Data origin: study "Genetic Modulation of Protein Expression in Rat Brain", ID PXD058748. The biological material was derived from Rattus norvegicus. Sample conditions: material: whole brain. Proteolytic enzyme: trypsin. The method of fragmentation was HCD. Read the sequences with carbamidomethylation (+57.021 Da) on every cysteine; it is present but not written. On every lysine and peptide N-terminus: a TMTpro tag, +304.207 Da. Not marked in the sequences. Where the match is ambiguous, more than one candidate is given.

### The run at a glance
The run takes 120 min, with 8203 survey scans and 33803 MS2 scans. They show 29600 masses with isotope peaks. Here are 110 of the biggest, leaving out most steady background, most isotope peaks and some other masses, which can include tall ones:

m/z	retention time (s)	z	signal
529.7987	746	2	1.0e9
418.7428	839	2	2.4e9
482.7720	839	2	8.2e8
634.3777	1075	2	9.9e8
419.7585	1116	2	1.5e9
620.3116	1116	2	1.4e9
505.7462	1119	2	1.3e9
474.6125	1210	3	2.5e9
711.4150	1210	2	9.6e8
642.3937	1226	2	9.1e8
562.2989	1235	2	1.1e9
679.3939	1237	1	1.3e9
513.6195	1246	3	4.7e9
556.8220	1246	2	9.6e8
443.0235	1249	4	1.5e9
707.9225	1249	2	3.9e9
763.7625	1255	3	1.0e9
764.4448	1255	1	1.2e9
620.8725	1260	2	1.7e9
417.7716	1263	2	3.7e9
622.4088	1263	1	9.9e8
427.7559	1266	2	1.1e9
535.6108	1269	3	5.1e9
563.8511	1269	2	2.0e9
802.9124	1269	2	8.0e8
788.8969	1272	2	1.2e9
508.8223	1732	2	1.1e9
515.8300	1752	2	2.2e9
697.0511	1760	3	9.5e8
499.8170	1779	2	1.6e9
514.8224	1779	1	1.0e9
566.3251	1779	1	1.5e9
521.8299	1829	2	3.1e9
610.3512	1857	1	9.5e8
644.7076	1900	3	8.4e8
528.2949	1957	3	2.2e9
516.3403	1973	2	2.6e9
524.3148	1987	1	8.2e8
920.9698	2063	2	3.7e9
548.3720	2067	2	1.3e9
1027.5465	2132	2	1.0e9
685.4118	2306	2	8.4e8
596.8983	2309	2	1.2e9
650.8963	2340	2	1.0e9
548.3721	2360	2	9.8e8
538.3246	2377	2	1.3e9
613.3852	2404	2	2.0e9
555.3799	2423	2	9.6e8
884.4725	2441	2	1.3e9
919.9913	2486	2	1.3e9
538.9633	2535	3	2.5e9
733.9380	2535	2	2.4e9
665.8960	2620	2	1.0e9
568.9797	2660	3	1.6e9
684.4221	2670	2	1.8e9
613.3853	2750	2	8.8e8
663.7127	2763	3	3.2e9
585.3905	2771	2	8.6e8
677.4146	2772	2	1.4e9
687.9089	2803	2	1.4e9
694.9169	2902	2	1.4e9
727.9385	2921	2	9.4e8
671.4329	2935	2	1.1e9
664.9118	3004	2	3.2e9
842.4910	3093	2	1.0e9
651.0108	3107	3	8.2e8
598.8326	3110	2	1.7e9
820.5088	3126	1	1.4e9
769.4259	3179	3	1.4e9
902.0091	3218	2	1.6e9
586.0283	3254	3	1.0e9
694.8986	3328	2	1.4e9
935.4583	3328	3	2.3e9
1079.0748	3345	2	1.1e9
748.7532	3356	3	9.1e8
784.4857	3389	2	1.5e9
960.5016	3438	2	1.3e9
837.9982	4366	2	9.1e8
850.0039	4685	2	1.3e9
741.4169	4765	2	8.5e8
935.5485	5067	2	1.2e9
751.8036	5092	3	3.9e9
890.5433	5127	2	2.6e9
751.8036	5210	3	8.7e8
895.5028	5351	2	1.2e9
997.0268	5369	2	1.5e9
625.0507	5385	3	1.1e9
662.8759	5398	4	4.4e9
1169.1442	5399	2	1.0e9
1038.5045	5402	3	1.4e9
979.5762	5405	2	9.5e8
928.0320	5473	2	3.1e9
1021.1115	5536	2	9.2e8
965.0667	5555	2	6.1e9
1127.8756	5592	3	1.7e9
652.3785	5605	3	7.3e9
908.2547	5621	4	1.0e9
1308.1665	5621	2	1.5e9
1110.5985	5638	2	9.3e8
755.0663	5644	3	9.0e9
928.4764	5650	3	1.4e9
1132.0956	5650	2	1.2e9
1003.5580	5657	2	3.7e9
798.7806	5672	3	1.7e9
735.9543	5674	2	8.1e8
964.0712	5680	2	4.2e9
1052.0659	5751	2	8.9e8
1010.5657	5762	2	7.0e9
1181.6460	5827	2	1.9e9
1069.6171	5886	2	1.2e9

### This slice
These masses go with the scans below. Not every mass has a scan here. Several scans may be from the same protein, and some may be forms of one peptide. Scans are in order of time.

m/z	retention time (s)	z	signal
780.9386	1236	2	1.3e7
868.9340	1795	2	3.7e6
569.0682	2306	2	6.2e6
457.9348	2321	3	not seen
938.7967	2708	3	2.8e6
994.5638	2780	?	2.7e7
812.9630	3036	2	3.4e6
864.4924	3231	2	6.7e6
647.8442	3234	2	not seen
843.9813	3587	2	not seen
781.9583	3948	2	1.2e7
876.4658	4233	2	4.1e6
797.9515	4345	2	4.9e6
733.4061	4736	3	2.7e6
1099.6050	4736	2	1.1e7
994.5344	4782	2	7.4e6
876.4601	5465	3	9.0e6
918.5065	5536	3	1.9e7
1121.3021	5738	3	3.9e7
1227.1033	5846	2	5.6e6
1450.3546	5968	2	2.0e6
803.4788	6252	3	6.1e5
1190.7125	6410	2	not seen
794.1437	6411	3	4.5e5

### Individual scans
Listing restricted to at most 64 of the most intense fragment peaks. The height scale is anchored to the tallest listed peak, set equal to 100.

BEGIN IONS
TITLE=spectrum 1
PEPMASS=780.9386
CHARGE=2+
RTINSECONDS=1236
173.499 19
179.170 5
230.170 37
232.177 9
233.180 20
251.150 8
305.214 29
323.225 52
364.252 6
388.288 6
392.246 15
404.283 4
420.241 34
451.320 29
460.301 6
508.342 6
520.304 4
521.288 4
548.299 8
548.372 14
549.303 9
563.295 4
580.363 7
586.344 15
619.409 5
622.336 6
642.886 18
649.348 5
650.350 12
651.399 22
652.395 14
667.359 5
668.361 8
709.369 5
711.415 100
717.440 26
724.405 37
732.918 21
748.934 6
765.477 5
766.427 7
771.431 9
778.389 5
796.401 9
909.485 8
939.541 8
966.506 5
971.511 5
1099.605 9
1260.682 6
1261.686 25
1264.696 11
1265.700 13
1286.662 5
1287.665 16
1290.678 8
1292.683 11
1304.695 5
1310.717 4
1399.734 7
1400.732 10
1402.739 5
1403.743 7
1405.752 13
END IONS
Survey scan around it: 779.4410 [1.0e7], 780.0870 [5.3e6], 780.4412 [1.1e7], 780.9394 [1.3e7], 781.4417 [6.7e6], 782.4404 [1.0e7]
Best hit: STESSIGSGK (90%)
From: Adhesion G protein-coupled receptor L3 (Adgrl3, Q9Z173)
Annotated peaks: intact tag (305.214), a1 (364.252), b1 (392.246), y1 (451.320), y2 (508.342), b3 (622.336), y4 (652.395), b4 (709.369), y5 (765.477), b5-18 (778.389), b5 (796.401), b6 (909.485), y7 (939.541), b7 (966.506)

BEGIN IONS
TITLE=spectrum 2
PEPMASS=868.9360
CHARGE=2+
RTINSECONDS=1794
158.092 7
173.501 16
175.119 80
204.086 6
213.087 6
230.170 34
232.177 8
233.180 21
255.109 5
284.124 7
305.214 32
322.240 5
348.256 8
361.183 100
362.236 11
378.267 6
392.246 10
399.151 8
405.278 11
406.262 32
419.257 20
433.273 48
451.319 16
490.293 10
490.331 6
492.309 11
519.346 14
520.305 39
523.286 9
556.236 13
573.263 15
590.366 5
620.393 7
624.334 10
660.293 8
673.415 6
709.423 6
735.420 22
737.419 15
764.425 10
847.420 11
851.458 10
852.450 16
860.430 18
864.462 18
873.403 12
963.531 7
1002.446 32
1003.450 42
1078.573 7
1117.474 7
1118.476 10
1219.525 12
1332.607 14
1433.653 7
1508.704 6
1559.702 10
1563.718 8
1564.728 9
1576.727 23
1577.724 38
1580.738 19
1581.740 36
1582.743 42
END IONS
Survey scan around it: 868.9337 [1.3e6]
Best hit: TLTDEVNSPDADR (99%)
From: SWI/SNF related, matrix associated, actin dependent regulator of chromatin, subfamily c, member 2 (Smarcc2, D4A510)
Annotated peaks: y1-17 (158.092), y1 (175.119), PDA internal (284.124), intact tag (305.214), y3 (361.183), a1 (378.267), PDAD internal (399.151), b1 (406.262), b2 (519.346), y5-17 (556.236), y5 (573.263), b3 (620.393), y6 (660.293), b4 (735.420), b5 (864.462), y8 (873.403), b6 (963.531), y9 (1002.446), y10 (1117.474)

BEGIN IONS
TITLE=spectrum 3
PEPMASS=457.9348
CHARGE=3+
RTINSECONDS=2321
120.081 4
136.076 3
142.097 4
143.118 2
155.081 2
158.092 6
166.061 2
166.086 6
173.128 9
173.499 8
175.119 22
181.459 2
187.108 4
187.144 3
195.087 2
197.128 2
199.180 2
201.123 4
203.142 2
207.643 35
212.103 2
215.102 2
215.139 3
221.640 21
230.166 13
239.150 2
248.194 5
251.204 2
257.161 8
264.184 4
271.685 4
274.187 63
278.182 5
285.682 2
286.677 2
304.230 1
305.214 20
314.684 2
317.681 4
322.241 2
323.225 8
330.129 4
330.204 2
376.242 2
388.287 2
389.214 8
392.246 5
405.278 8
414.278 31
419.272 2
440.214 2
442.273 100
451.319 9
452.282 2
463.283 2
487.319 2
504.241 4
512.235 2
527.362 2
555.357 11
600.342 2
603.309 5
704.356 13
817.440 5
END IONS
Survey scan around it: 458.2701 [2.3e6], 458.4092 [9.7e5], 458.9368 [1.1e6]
Best hit: HILTVDDVR (99%)
From: UDP-glucose glycoprotein glucosyltransferase 2 (ENSRNOG00000063112, A0A8I6AAP2)
Annotated peaks: y1-17 (158.092), TV-28 internal (173.128), y1 (175.119), VD-28 internal (187.108), LT-28 internal (187.144), LT-18 internal (197.128), TV internal (201.123), VD internal (215.102), LT internal (215.139), b1^2 (221.640), y2-17 (257.161), y2 (274.187), b2^2 (278.182), intact tag (305.214), VDD internal (330.129), b4-18^2 (376.242), y3 (389.214), a1 (414.278), b1 (442.273), y4 (504.241), a2 (527.362), b2 (555.357), y5 (603.309), y6 (704.356), y7 (817.440)

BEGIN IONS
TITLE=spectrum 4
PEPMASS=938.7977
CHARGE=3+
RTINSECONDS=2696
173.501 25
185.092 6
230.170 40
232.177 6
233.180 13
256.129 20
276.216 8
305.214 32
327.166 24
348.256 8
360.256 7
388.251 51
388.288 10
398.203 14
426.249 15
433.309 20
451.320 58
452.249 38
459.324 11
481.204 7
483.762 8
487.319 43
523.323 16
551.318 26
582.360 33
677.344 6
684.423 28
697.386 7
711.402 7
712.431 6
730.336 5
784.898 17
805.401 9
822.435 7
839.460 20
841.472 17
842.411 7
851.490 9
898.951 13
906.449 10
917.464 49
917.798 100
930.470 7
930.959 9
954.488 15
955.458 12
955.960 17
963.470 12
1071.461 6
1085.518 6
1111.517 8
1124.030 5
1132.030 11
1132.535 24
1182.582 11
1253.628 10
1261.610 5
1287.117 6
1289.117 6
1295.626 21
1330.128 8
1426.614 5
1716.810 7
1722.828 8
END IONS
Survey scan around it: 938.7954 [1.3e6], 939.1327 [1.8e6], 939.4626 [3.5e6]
Best hit: M[Oxidation]VPQEPEDRLETDDQEMK (99%)
From: Calcium/calmodulin-dependent protein kinase type IV (Camk4, P13234)
Annotated peaks: intact tag (305.214), y1-18 (433.309), y1 (451.320), b1 (452.249), b2-64 (487.319), a2 (523.323), b2 (551.318), y2 (582.360), y3 (711.402), b4-64 (712.431), y10^2 (784.898), y4-17 (822.435), y4 (839.460), b5-64 (841.472), y11^2 (842.411), p-64^3 (917.464), p-64^3 isotope (917.798), b13^2 (930.959), y5 (954.488), y13^2 (955.458), y13^2 isotope (955.960), y16-17^2 (1124.030), y16^2 (1132.535)

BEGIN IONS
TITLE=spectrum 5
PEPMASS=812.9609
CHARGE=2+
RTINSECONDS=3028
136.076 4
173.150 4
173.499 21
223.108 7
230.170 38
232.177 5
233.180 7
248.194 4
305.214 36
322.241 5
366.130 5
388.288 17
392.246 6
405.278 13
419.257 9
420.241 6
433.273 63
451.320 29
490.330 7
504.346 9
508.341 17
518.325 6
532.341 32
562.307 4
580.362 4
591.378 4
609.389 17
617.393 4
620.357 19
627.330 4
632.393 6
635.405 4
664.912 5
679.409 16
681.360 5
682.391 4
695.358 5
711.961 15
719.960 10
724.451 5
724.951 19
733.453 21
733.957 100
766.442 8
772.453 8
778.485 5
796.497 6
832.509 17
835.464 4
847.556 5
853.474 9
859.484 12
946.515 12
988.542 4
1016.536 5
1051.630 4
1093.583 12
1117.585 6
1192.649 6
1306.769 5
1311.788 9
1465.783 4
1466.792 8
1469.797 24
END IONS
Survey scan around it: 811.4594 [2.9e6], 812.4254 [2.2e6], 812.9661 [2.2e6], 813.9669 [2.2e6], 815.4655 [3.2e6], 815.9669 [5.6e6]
Best hit: QVFSSYTGK (99%)
From: Receptor-type tyrosine-protein phosphatase zeta (Ptprz1, Q62656)
Annotated peaks: Imm-Y (136.076), intact tag (305.214), a1 (405.278), b1 (433.273), y1 (451.320), y2-18 (490.330), a2 (504.346), y2 (508.341), b2 (532.341), y3-18 (591.378), y3 (609.389), b3 (679.409), b4 (766.442), y4 (772.453), b5-18 (835.464), b5 (853.474), y5 (859.484), y6 (946.515), a6 (988.542), b6 (1016.536), y7 (1093.583), b7 (1117.585), y8 (1192.649)

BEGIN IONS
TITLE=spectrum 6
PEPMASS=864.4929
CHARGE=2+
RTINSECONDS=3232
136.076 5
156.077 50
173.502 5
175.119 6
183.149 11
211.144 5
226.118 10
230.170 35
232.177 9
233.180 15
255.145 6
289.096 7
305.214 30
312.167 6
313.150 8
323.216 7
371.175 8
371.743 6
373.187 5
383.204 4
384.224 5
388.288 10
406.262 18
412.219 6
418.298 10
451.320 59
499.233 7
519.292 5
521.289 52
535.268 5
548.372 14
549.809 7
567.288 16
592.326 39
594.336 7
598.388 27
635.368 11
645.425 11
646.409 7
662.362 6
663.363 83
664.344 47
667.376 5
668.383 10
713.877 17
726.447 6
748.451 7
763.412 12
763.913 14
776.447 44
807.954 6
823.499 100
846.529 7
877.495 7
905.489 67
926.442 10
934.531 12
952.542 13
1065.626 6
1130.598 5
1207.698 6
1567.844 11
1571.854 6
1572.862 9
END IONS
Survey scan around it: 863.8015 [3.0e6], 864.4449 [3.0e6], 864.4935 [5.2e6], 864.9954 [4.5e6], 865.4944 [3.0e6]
Best hit: TDAAIEPQFK (99%)
From: Fatty acid 2-hydroxylase (Fa2h, Q2LAM0)
Annotated peaks: PQ internal (226.118), intact tag (305.214), PQF internal (373.187), b1 (406.262), y1 (451.320), b2 (521.289), b3 (592.326), y2 (598.388), a4 (635.368), b4 (663.363), y3 (726.447), a5 (748.451), b5 (776.447), y4 (823.499), a6 (877.495), b6 (905.489), y5-18 (934.531), y5 (952.542), y6 (1065.626), b8 (1130.598), y8 (1207.698)

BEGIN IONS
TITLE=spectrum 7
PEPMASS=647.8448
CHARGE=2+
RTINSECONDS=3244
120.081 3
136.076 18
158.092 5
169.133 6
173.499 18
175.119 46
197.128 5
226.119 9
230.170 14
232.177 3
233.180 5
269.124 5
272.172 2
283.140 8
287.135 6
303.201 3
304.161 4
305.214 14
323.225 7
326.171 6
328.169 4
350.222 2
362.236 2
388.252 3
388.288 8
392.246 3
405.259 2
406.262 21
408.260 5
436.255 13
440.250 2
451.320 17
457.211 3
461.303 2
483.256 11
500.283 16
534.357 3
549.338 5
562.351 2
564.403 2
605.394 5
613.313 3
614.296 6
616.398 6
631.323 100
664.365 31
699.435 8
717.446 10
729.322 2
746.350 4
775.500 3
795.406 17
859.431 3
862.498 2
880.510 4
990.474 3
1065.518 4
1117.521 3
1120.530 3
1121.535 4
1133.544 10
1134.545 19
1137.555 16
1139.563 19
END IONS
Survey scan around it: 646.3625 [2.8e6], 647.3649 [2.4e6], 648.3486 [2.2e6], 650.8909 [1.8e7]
Best hit: MIDMPVER (99%)
From: RNA-binding protein with serine-rich domain 1 (Rnps1, Q6AYK1)
Annotated peaks: y1-17 (158.092), PV-28 internal (169.133), y1 (175.119), PV internal (197.128), y2-17 (287.135), y2 (304.161), intact tag (305.214), PVE internal (326.171), MPV internal (328.169), a1 (408.260), b1 (436.255), IDMP internal (457.211), y4-17 (483.256), y4 (500.283), b2 (549.338), y5-18 (613.313), y5-17 (614.296), y5 (631.323), b3 (664.365), y6-17 (729.322), y6 (746.350), b4 (795.406), y7 (859.431)

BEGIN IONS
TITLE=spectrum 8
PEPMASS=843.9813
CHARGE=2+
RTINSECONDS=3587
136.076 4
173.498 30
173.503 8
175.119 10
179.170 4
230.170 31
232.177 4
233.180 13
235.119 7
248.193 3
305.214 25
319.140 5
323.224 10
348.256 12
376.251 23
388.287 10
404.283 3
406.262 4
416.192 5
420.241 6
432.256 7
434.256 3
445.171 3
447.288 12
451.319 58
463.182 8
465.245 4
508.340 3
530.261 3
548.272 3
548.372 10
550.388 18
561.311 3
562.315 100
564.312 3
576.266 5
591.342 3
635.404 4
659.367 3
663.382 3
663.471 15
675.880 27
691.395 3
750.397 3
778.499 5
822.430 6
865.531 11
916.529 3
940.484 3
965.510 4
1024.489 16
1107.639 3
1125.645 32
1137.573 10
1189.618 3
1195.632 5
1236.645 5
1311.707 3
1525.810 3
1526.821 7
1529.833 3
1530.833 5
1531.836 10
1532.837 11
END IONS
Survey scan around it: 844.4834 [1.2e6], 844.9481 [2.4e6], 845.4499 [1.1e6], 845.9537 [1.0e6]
Best hit: AADPYSDLVK (99%)
From: Metal transporter (Cnnm1, A0A8I6G7K3)
Annotated peaks: Imm-Y (136.076), intact tag (305.214), a1 (348.256), b1 (376.251), b2 (447.288), y1 (451.319), DPYS internal (463.182), y2 (550.388), b3 (562.315), PYSDL internal (576.266), b4 (659.367), y3 (663.471), y4 (778.499), b5 (822.430), y5 (865.531), b7 (1024.489), y7-18 (1107.639), y7 (1125.645), b8 (1137.573), b9 (1236.645), y9 (1311.707)

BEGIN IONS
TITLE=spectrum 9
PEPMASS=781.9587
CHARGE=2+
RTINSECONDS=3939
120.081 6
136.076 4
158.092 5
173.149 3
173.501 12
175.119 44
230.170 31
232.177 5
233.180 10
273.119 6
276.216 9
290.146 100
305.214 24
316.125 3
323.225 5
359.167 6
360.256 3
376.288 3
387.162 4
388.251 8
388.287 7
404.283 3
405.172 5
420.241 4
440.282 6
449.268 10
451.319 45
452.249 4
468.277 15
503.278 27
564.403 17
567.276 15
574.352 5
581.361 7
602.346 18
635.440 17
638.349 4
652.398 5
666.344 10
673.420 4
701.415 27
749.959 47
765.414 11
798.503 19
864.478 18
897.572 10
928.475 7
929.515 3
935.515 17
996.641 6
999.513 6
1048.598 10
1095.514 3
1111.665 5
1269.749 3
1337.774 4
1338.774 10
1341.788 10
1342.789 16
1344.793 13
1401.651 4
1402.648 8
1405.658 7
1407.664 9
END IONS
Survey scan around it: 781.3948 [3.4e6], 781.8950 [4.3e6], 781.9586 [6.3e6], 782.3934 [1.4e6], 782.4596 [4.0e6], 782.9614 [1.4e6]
Best hit: M[Oxidation]DVVYALK (99%)
From: Histone H4 (H4c2, P62804)
Annotated peaks: Imm-Y (136.076), intact tag (305.214), y1 (451.319), b1 (452.249), b2-64 (503.278), y2 (564.403), b2 (567.276), b3-64 (602.346), y3 (635.440), a3 (638.349), b3 (666.344), b4-64 (701.415), p-64^2 (749.959), b4 (765.414), y4 (798.503), b5-64 (864.478), y5 (897.572), b5 (928.475), b6-64 (935.515), y6 (996.641), b6 (999.513), b7-64 (1048.598), y7 (1111.665)

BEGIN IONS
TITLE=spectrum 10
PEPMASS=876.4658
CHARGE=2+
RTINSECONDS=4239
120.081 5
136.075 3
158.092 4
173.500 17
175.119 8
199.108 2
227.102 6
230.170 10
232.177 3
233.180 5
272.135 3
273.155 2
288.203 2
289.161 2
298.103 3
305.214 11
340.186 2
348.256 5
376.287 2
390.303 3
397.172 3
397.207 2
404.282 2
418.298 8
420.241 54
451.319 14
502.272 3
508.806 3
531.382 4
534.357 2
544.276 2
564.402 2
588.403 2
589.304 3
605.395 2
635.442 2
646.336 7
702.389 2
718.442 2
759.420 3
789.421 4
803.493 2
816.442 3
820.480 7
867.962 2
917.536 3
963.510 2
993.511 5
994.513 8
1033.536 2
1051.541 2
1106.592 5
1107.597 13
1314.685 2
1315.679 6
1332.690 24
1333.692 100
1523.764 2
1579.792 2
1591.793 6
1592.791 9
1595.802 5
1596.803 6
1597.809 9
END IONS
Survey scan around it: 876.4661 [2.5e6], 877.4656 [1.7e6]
Best hit: DPELGFSISGGVGGR (99%)
From: Erbin (Erbin, A0A8I6AE43)
Annotated peaks: Imm-F (120.081), y1-17 (158.092), y1 (175.119), y3-17 (272.135), y3 (289.161), intact tag (305.214), PEL internal (340.186), PELG internal (397.207), b1 (420.241), y6 (502.272), PELGF internal (544.276), y7 (589.304), b3 (646.336), y8 (702.389), b4 (759.420), y9 (789.421), b5 (816.442), b6 (963.510), y11 (993.511), y12 (1106.592), y14-18 (1314.685), y14 (1332.690)

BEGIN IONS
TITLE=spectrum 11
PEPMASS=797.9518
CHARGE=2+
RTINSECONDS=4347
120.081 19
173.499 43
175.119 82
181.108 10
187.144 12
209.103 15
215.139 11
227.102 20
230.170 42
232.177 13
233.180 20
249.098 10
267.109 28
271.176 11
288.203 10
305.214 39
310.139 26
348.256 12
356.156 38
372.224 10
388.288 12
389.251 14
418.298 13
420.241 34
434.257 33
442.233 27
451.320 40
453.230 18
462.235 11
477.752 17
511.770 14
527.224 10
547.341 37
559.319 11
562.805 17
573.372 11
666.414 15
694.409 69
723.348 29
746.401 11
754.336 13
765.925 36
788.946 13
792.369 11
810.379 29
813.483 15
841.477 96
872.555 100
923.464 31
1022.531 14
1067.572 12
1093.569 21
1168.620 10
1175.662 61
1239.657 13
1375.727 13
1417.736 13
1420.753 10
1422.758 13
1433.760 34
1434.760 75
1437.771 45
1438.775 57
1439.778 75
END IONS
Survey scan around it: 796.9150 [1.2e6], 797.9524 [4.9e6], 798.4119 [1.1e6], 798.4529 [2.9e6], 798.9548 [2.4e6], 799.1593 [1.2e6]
Best hit: DTSDSIVAITLR (99%)
From: Similar to ezrin-binding partner PACE-1 (Predicted), isoform CRA_a (Scyl3, A6IDC6)
Annotated peaks: y1 (175.119), y2-17 (271.176), y2 (288.203), intact tag (305.214), y3-17 (372.224), y3 (389.251), b1 (420.241), y5 (573.372), b4 (723.348), p-18^2 (788.946), b5-18 (792.369), b5 (810.379), y8 (872.555), b6 (923.464), b7 (1022.531), b8 (1093.569), y11 (1175.662)
Likely co-fragmented peptide: ELFFPETAHEA (2+, m/z 797.91): y3 (356.156), b2 (547.341), b3 (694.409), y7 (754.336), b4 (841.477), b6 (1067.572), b7 (1168.620), b8 (1239.657)

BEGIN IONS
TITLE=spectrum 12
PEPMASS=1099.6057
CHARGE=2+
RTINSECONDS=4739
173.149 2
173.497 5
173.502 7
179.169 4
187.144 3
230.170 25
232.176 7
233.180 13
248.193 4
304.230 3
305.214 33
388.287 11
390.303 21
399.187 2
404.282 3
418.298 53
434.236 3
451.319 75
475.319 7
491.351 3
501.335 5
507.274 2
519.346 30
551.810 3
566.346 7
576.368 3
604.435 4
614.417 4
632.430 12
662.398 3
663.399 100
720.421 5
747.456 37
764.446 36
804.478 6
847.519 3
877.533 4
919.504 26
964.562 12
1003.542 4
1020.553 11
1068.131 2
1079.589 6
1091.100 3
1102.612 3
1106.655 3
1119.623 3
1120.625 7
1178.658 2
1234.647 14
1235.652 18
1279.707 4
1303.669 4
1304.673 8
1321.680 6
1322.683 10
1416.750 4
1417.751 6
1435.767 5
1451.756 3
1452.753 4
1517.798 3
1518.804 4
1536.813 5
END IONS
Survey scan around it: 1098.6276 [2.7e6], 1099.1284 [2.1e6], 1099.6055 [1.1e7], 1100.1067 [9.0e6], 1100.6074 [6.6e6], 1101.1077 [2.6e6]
Best hit: LTLDGDTVDSITPDK (99%)
From: DDHD domain containing 1 (Ddhd1, A0A8I5ZSB2)
Annotated peaks: intact tag (305.214), a1 (390.303), b1 (418.298), y1 (451.319), a2 (491.351), b2-18 (501.335), b2 (519.346), y2 (566.346), a3 (604.435), b3-18 (614.417), b3 (632.430), y3 (663.399), b4 (747.456), y4 (764.446), b5 (804.478), y5 (877.533), b6 (919.504), y6 (964.562), b7 (1020.553), y7 (1079.589), p-17^2 (1091.100), b8 (1119.623), y8 (1178.658), b9 (1234.647), b9 isotope (1235.652), y9 (1279.707), b10-18 (1303.669), b10 (1321.680), b10 isotope (1322.683), b11-18 (1416.750), b11-18 isotope (1417.751), y11 (1451.756), y11 isotope (1452.753), b12-18 (1517.798), b12-18 isotope (1518.804)

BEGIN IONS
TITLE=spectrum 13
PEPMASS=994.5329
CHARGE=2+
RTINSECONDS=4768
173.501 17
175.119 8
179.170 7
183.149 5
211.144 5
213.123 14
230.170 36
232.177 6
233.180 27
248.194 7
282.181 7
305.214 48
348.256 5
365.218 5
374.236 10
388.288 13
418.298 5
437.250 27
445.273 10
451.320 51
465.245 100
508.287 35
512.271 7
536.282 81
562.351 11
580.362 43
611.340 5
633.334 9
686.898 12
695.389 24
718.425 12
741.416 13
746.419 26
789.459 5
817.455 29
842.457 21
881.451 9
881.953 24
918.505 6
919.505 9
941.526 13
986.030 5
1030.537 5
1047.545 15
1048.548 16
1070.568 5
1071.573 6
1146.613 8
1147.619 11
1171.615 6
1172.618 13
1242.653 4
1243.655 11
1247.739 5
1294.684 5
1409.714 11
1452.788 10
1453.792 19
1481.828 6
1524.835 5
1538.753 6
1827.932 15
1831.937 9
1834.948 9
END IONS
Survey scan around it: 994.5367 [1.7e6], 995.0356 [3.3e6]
Best hit: CAPLATEVFDEK (99%)
From: A-kinase anchor protein 12 (Akap12, Q5QD51)
Annotated peaks: PL-28 internal (183.149), PL internal (211.144), APL internal (282.181), intact tag (305.214), a1 (437.250), y1 (451.320), b1 (465.245), a2 (508.287), PLATE internal (512.271), b2 (536.282), y2-18 (562.351), y2 (580.362), PLATEV internal (611.340), b3 (633.334), y3 (695.389), a4 (718.425), b4 (746.419), a5 (789.459), b5 (817.455), y4 (842.457), b6 (918.505), y5 (941.526), p-17^2 (986.030), b7 (1047.545), b7 isotope (1048.548), y6 (1070.568), y6 isotope (1071.573), b8 (1146.613), b8 isotope (1147.619), y7 (1171.615), y8 (1242.653), y10 (1452.788)

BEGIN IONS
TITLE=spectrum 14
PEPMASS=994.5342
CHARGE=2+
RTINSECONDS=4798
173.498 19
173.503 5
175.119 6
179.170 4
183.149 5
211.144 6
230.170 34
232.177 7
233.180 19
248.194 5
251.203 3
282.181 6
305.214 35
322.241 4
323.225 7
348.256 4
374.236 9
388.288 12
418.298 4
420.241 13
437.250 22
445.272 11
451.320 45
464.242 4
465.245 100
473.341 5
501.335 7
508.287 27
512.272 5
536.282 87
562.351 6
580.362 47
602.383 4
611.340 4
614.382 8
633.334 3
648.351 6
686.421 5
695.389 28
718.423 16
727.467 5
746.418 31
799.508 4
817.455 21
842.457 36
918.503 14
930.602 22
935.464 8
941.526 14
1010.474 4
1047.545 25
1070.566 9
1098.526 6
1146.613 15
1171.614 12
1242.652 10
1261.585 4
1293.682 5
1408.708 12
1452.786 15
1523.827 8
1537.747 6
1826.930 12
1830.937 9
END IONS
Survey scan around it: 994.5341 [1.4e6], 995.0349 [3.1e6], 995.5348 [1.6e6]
Same precursor as scan 13 and at about the same time. Recurring here: that scan's y2, y3, y4, y5, y6, y7, y8 and y10.
Best hit: CAPLATEVFDEK (99%)
From: A-kinase anchor protein 12 (Akap12, Q5QD51)
Annotated peaks: PL-28 internal (183.149), PL internal (211.144), APL internal (282.181), intact tag (305.214), a1 (437.250), y1 (451.320), b1 (465.245), a2 (508.287), PLATE internal (512.272), b2 (536.282), y2-18 (562.351), y2 (580.362), PLATEV internal (611.340), b3 (633.334), y3 (695.389), a4 (718.423), b4 (746.418), b5 (817.455), y4 (842.457), b6 (918.503), y5 (941.526), b7 (1047.545), y6 (1070.566), b8 (1146.613), y7 (1171.614), y8 (1242.652), b9 (1293.682), b10 (1408.708), y10 (1452.786), y11 (1523.827), b11 (1537.747)

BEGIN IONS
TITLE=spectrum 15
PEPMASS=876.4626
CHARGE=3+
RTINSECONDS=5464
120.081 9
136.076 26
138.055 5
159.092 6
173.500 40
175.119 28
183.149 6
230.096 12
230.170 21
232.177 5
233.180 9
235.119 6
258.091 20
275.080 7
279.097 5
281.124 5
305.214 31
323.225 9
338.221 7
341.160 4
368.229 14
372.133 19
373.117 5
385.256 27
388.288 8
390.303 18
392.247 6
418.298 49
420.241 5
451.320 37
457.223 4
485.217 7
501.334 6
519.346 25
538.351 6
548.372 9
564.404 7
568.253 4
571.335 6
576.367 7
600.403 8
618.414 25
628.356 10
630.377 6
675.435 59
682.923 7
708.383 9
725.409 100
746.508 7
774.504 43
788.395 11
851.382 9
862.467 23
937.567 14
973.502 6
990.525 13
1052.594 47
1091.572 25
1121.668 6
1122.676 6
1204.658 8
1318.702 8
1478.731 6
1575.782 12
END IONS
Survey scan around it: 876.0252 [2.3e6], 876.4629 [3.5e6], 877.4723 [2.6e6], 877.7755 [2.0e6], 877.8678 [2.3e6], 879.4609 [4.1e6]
Best hit: LTVGVYDPCNLTQHPGWPLR (99%)
From: Ubiquitin-like modifier-activating enzyme ATG7 (Atg7, Q641Y5)
Annotated peaks: Imm-Y (136.076), Imm-W (159.092), y1 (175.119), PC-28 internal (230.096), HP internal (235.119), PC internal (258.091), CN internal (275.080), YD internal (279.097), intact tag (305.214), PGW internal (341.160), y3-17 (368.229), PCN internal (372.133), DPC internal (373.117), y3 (385.256), a1 (390.303), b1 (418.298), PCNL internal (485.217), b2-18 (501.334), b2 (519.346), y4 (571.335), b3-18 (600.403), b3 (618.414), y5 (628.356), b4 (675.435), y6-17 (708.383), y6 (725.409), a5 (746.508), b5 (774.504), y13^2 (788.395), y7 (862.467), b6 (937.567), y8-17 (973.502), y8 (990.525), b7 (1052.594), y9 (1091.572), y10 (1204.658), y11 (1318.702), y12 (1478.731), y13 (1575.782)

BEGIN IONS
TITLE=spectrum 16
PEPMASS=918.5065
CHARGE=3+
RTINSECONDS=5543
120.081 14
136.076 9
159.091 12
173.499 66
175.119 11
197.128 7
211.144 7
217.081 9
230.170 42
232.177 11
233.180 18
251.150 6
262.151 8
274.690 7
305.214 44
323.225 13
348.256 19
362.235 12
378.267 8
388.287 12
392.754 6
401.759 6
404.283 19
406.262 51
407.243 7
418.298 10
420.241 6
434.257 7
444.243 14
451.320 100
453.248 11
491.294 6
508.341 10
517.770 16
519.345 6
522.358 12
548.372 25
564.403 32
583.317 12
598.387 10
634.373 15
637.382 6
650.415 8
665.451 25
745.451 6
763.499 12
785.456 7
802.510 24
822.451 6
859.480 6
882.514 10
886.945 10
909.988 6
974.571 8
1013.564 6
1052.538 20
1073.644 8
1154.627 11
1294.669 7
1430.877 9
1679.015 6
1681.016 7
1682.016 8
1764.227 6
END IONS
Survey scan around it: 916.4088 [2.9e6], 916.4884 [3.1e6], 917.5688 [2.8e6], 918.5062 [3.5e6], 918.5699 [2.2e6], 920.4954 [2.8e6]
Best hit: TLDSTTELESELSQLHTIK (99%)
From: Thyroid hormone receptor interactor 11 (Trip11, A0A8I5ZKA2)
Annotated peaks: intact tag (305.214), a1 (378.267), y4-18^2 (392.754), y4^2 (401.759), b1 (406.262), y1 (451.320), b2 (519.345), y2 (564.403), b3 (634.373), y3 (665.451), y4 (802.510), b5 (822.451), b7 (1052.538), b9 (1294.669)

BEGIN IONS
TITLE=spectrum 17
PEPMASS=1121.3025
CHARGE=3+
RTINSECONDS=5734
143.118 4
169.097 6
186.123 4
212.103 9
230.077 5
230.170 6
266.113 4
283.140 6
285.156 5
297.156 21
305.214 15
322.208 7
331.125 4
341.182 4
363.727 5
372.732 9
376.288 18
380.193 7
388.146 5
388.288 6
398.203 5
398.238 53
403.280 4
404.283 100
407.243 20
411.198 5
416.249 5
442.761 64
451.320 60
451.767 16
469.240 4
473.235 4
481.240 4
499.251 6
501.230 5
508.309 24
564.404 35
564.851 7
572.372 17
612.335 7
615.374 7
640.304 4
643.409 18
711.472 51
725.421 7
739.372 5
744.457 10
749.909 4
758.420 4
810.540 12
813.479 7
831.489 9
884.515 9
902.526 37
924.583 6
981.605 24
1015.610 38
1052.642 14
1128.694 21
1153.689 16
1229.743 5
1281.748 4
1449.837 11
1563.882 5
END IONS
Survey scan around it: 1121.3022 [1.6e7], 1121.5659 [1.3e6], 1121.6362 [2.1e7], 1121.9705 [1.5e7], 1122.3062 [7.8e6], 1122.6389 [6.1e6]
Best hit: VPAATSAIITNDGIGINPAQTAGNVFLK (99%)
From: Ubiquitin-fold modifier 1 (Ufm1, Q5BJP3)
Annotated peaks: PA internal (169.097), NP internal (212.103), ND internal (230.077), NPA internal (283.140), GIN internal (285.156), PAQ internal (297.156), intact tag (305.214), TND internal (331.125), PAAT internal (341.182), a1 (376.288), TNDG internal (388.146), PAQT internal (398.203), IGIN internal (398.238), b1 (404.283), NPAQ internal (411.198), y1 (451.320), PAQTA internal (469.240), PAATSA internal (499.251), y2 (564.404), b3 (572.372), b4 (643.409), y3 (711.472), y11^2 (725.421), b5 (744.457), y4 (810.540), b6-18 (813.479), b6 (831.489), b7-18 (884.515), b7 (902.526), y5 (924.583), y6 (981.605), b8 (1015.610), y7 (1052.642), b9 (1128.694), y8 (1153.689), b10 (1229.743), y9 (1281.748), y11 (1449.837), y12 (1563.882)

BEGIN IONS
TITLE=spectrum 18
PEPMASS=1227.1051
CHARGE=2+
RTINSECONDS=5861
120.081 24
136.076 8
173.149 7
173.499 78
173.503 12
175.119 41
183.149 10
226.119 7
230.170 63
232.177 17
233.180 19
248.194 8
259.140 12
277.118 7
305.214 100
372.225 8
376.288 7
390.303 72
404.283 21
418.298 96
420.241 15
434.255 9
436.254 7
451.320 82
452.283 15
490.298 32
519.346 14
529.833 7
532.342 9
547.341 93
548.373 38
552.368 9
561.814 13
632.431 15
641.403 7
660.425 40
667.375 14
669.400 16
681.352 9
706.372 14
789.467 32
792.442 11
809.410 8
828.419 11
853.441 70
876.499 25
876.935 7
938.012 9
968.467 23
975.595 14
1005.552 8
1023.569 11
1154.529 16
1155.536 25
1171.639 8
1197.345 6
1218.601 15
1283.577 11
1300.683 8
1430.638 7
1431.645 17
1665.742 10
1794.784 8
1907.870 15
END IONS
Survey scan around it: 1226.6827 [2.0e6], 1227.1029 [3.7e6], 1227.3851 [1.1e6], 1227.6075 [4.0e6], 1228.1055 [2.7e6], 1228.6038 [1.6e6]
Best hit: IEIESFFEGEDFSETLTR (99%)
From: Endoplasmic reticulum chaperone BiP (Hspa5, P06761)
Annotated peaks: Imm-F (120.081), y1 (175.119), y2-17 (259.140), FE internal (277.118), intact tag (305.214), y3-17 (372.225), a1 (390.303), b1 (418.298), y4 (490.298), a2 (519.346), b2 (547.341), a3 (632.431), b3 (660.425), y6 (706.372), b4 (789.467), y7 (853.441), b5 (876.499), y8 (968.467), b6-18 (1005.552), b6 (1023.569), y10 (1154.529), p-17^2 (1218.601), y11 (1283.577), y12 (1430.638)

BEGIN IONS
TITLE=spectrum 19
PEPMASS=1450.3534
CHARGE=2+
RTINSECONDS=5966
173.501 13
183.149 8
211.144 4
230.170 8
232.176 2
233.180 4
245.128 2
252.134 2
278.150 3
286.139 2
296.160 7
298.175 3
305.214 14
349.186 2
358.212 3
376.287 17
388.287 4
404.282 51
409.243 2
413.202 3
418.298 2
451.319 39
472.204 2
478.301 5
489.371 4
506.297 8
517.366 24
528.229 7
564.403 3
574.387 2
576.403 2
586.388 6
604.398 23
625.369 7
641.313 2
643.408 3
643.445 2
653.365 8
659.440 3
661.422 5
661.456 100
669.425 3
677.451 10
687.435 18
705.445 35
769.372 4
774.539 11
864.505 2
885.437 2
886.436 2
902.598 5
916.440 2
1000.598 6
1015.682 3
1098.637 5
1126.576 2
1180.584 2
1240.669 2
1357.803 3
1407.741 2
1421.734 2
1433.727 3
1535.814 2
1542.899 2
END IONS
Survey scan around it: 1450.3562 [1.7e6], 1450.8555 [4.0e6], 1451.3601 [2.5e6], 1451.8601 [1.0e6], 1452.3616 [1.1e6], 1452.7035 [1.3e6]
Best hit: VISTPPTPIFPISDDIGAIPIK (99%)
From: Receptor-type tyrosine-protein phosphatase zeta (Ptprz1, Q62656)
Annotated peaks: PI-28 internal (183.149), PI internal (211.144), FP internal (245.128), TPP-18 internal (278.150), STP internal (286.139), TPP internal (296.160), PIS internal (298.175), intact tag (305.214), PIF internal (358.212), a1 (376.287), b1 (404.282), PTPI internal (409.243), PISD internal (413.202), y1 (451.319), a2 (489.371), PPTPI internal (506.297), b2 (517.366), PISDD internal (528.229), y2 (564.403), a3 (576.403), b3-18 (586.388), b3 (604.398), PISDDI internal (641.313), y3-18 (643.445), PPTPIF internal (653.365), y3 (661.456), a4 (677.451), b4-18 (687.435), b4 (705.445), y4 (774.539), y6 (902.598), b7 (1000.598), y7 (1015.682), b10 (1357.803), y12 (1542.899)

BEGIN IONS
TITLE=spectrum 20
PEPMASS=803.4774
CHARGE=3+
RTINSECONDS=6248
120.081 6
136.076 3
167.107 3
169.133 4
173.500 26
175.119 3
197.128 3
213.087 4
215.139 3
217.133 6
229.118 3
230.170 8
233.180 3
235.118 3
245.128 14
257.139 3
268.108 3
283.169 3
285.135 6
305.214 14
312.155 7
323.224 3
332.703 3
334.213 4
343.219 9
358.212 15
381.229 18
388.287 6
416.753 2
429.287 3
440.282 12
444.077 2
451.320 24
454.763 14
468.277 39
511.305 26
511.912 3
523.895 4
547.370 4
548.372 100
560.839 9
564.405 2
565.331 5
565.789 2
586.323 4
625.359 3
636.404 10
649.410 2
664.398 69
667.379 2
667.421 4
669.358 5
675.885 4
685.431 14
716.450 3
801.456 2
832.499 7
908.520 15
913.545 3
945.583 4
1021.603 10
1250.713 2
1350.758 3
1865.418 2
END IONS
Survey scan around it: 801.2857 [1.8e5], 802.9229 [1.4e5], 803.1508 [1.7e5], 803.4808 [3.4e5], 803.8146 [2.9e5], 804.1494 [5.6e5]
Best hit: YPVPFLVETLLFHPK (99%)
From: Sortilin-related VPS10 domain containing receptor 2 (Sorcs2, D3ZW09)
Annotated peaks: Imm-F (120.081), Imm-Y (136.076), PV-28 internal (169.133), PV internal (197.128), TL internal (215.139), PF-28 internal (217.133), VE internal (229.118), HP internal (235.118), PF internal (245.128), FH-28 internal (257.139), FH internal (285.135), intact tag (305.214), y3^2 (343.219), PFL internal (358.212), y4^2 (416.753), a1 (440.282), y1 (451.320), b1 (468.277), LLFH internal (511.305), y2 (548.372), b2 (565.331), PFLVE internal (586.323), a3 (636.404), b3 (664.398), y3-18 (667.421), y3 (685.431), y4 (832.499), b5 (908.520), y13-18^2 (913.545), y5 (945.583), b6 (1021.603), b9 (1350.758)

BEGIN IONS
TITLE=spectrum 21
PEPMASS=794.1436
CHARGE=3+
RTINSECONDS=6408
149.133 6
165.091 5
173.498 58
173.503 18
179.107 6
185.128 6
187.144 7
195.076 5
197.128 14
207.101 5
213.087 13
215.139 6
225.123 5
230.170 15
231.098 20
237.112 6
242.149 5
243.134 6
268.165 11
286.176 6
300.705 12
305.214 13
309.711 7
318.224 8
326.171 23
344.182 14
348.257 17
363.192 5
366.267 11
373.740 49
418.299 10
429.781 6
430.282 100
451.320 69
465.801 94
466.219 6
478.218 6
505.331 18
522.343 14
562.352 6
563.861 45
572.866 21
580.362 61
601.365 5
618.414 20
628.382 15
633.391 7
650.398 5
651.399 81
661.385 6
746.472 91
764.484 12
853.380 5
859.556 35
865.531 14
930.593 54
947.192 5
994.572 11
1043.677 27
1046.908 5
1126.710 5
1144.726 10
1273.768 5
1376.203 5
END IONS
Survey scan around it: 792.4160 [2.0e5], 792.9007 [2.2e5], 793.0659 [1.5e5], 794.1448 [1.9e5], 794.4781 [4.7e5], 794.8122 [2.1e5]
Best hit: LSLQLALTELETLAEK (99%)
From: Rho guanine nucleotide exchange factor 10-like protein (Arhgef10l, M0RBM9)
Annotated peaks: LA internal (185.128), LT-28 internal (187.144), LT-18 internal (197.128), TE-18 internal (213.087), LT internal (215.139), EL-18 internal (225.123), TE internal (231.098), LQ internal (242.149), EL internal (243.134), ALT-18 internal (268.165), ALT internal (286.176), intact tag (305.214), LTE-18 internal (326.171), LTE internal (344.182), y4-18^2 (373.740), b1 (418.299), y1 (451.320), b2 (505.331), y2-18 (562.352), y2 (580.362), b3 (618.414), y3-18 (633.391), y3 (651.399), b4 (746.472), y4 (764.484), b5 (859.556), y5 (865.531), b6 (930.593), y6 (994.572), b7 (1043.677), b8-18 (1126.710), b8 (1144.726), b9 (1273.768)

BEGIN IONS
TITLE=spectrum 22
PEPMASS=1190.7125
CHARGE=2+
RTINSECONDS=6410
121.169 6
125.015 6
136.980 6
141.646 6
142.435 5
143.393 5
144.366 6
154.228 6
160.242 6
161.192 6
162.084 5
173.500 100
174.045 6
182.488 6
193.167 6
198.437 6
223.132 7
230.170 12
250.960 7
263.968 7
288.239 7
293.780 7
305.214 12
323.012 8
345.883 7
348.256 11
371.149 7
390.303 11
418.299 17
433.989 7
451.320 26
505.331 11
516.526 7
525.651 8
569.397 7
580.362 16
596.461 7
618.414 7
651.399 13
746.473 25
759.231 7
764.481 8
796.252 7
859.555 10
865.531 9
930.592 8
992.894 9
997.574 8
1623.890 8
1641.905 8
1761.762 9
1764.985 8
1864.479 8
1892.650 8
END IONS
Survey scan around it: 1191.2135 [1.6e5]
Same neutral mass as scan 21, at another charge and at about the same time. The peaks in common include that scan's b4, b5, b6, y1, y2, y3, y4 and y5.
Best hit: LSLQLALTELETLAEK (99%)
From: Rho guanine nucleotide exchange factor 10-like protein (Arhgef10l, M0RBM9)
Annotated peaks: intact tag (305.214), a1 (390.303), b1 (418.299), y1 (451.320), b2 (505.331), y2 (580.362), b3 (618.414), y3 (651.399), b4 (746.473), y4 (764.481), b5 (859.555), y5 (865.531), b6 (930.592)

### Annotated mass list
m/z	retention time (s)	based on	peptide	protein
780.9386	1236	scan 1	STESSIGSGK	Adgrl3
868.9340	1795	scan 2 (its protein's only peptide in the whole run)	TLTDEVNSPDADR	Smarcc2 (rests on one peptide)
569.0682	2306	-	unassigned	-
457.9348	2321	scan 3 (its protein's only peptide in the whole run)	HILTVDDVR	UDP-glucose glycoprotein glucosyltransferase 2 (A0A8I6AAP2) (rests on one peptide)
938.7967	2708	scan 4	M[Oxidation]VPQEPEDRLETDDQEMK	Camk4
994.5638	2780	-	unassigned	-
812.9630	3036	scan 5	QVFSSYTGK	Ptprz1
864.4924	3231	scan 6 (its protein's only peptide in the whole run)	TDAAIEPQFK	Fa2h (rests on one peptide)
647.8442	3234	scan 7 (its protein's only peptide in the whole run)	MIDMPVER	Rnps1 (rests on one peptide)
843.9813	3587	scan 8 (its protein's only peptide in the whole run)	AADPYSDLVK	Cnnm1 (rests on one peptide)
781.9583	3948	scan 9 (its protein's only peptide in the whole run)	M[Oxidation]DVVYALK	H4c2 (rests on one peptide)
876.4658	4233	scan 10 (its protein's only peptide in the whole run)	DPELGFSISGGVGGR	Erbin (rests on one peptide)
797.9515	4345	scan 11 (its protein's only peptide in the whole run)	DTSDSIVAITLR	Scyl3 (rests on one peptide)
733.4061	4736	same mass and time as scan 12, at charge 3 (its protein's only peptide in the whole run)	LTLDGDTVDSITPDK	Ddhd1 (rests on one peptide)
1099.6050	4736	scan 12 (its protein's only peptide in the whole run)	LTLDGDTVDSITPDK	Ddhd1 (rests on one peptide)
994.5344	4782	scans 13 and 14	CAPLATEVFDEK	Akap12
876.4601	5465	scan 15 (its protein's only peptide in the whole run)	LTVGVYDPCNLTQHPGWPLR	Atg7 (rests on one peptide)
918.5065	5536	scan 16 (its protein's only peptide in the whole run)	TLDSTTELESELSQLHTIK	Trip11 (rests on one peptide)
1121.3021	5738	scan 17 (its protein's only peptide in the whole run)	VPAATSAIITNDGIGINPAQTAGNVFLK	Ufm1 (rests on one peptide)
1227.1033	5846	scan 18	IEIESFFEGEDFSETLTR	Hspa5
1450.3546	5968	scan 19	VISTPPTPIFPISDDIGAIPIK	Ptprz1
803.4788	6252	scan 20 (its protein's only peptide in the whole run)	YPVPFLVETLLFHPK	Sorcs2 (rests on one peptide)
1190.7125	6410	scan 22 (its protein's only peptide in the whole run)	LSLQLALTELETLAEK	Arhgef10l (rests on one peptide)
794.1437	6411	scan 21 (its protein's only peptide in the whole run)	LSLQLALTELETLAEK	Arhgef10l (rests on one peptide)

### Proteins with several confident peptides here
- Scans 5 and 19: 2 peptides of Receptor-type tyrosine-protein phosphatase zeta (Ptprz1, Q62656). These scans cover residues 295-303 and 1682-1703 of its 2316 residues.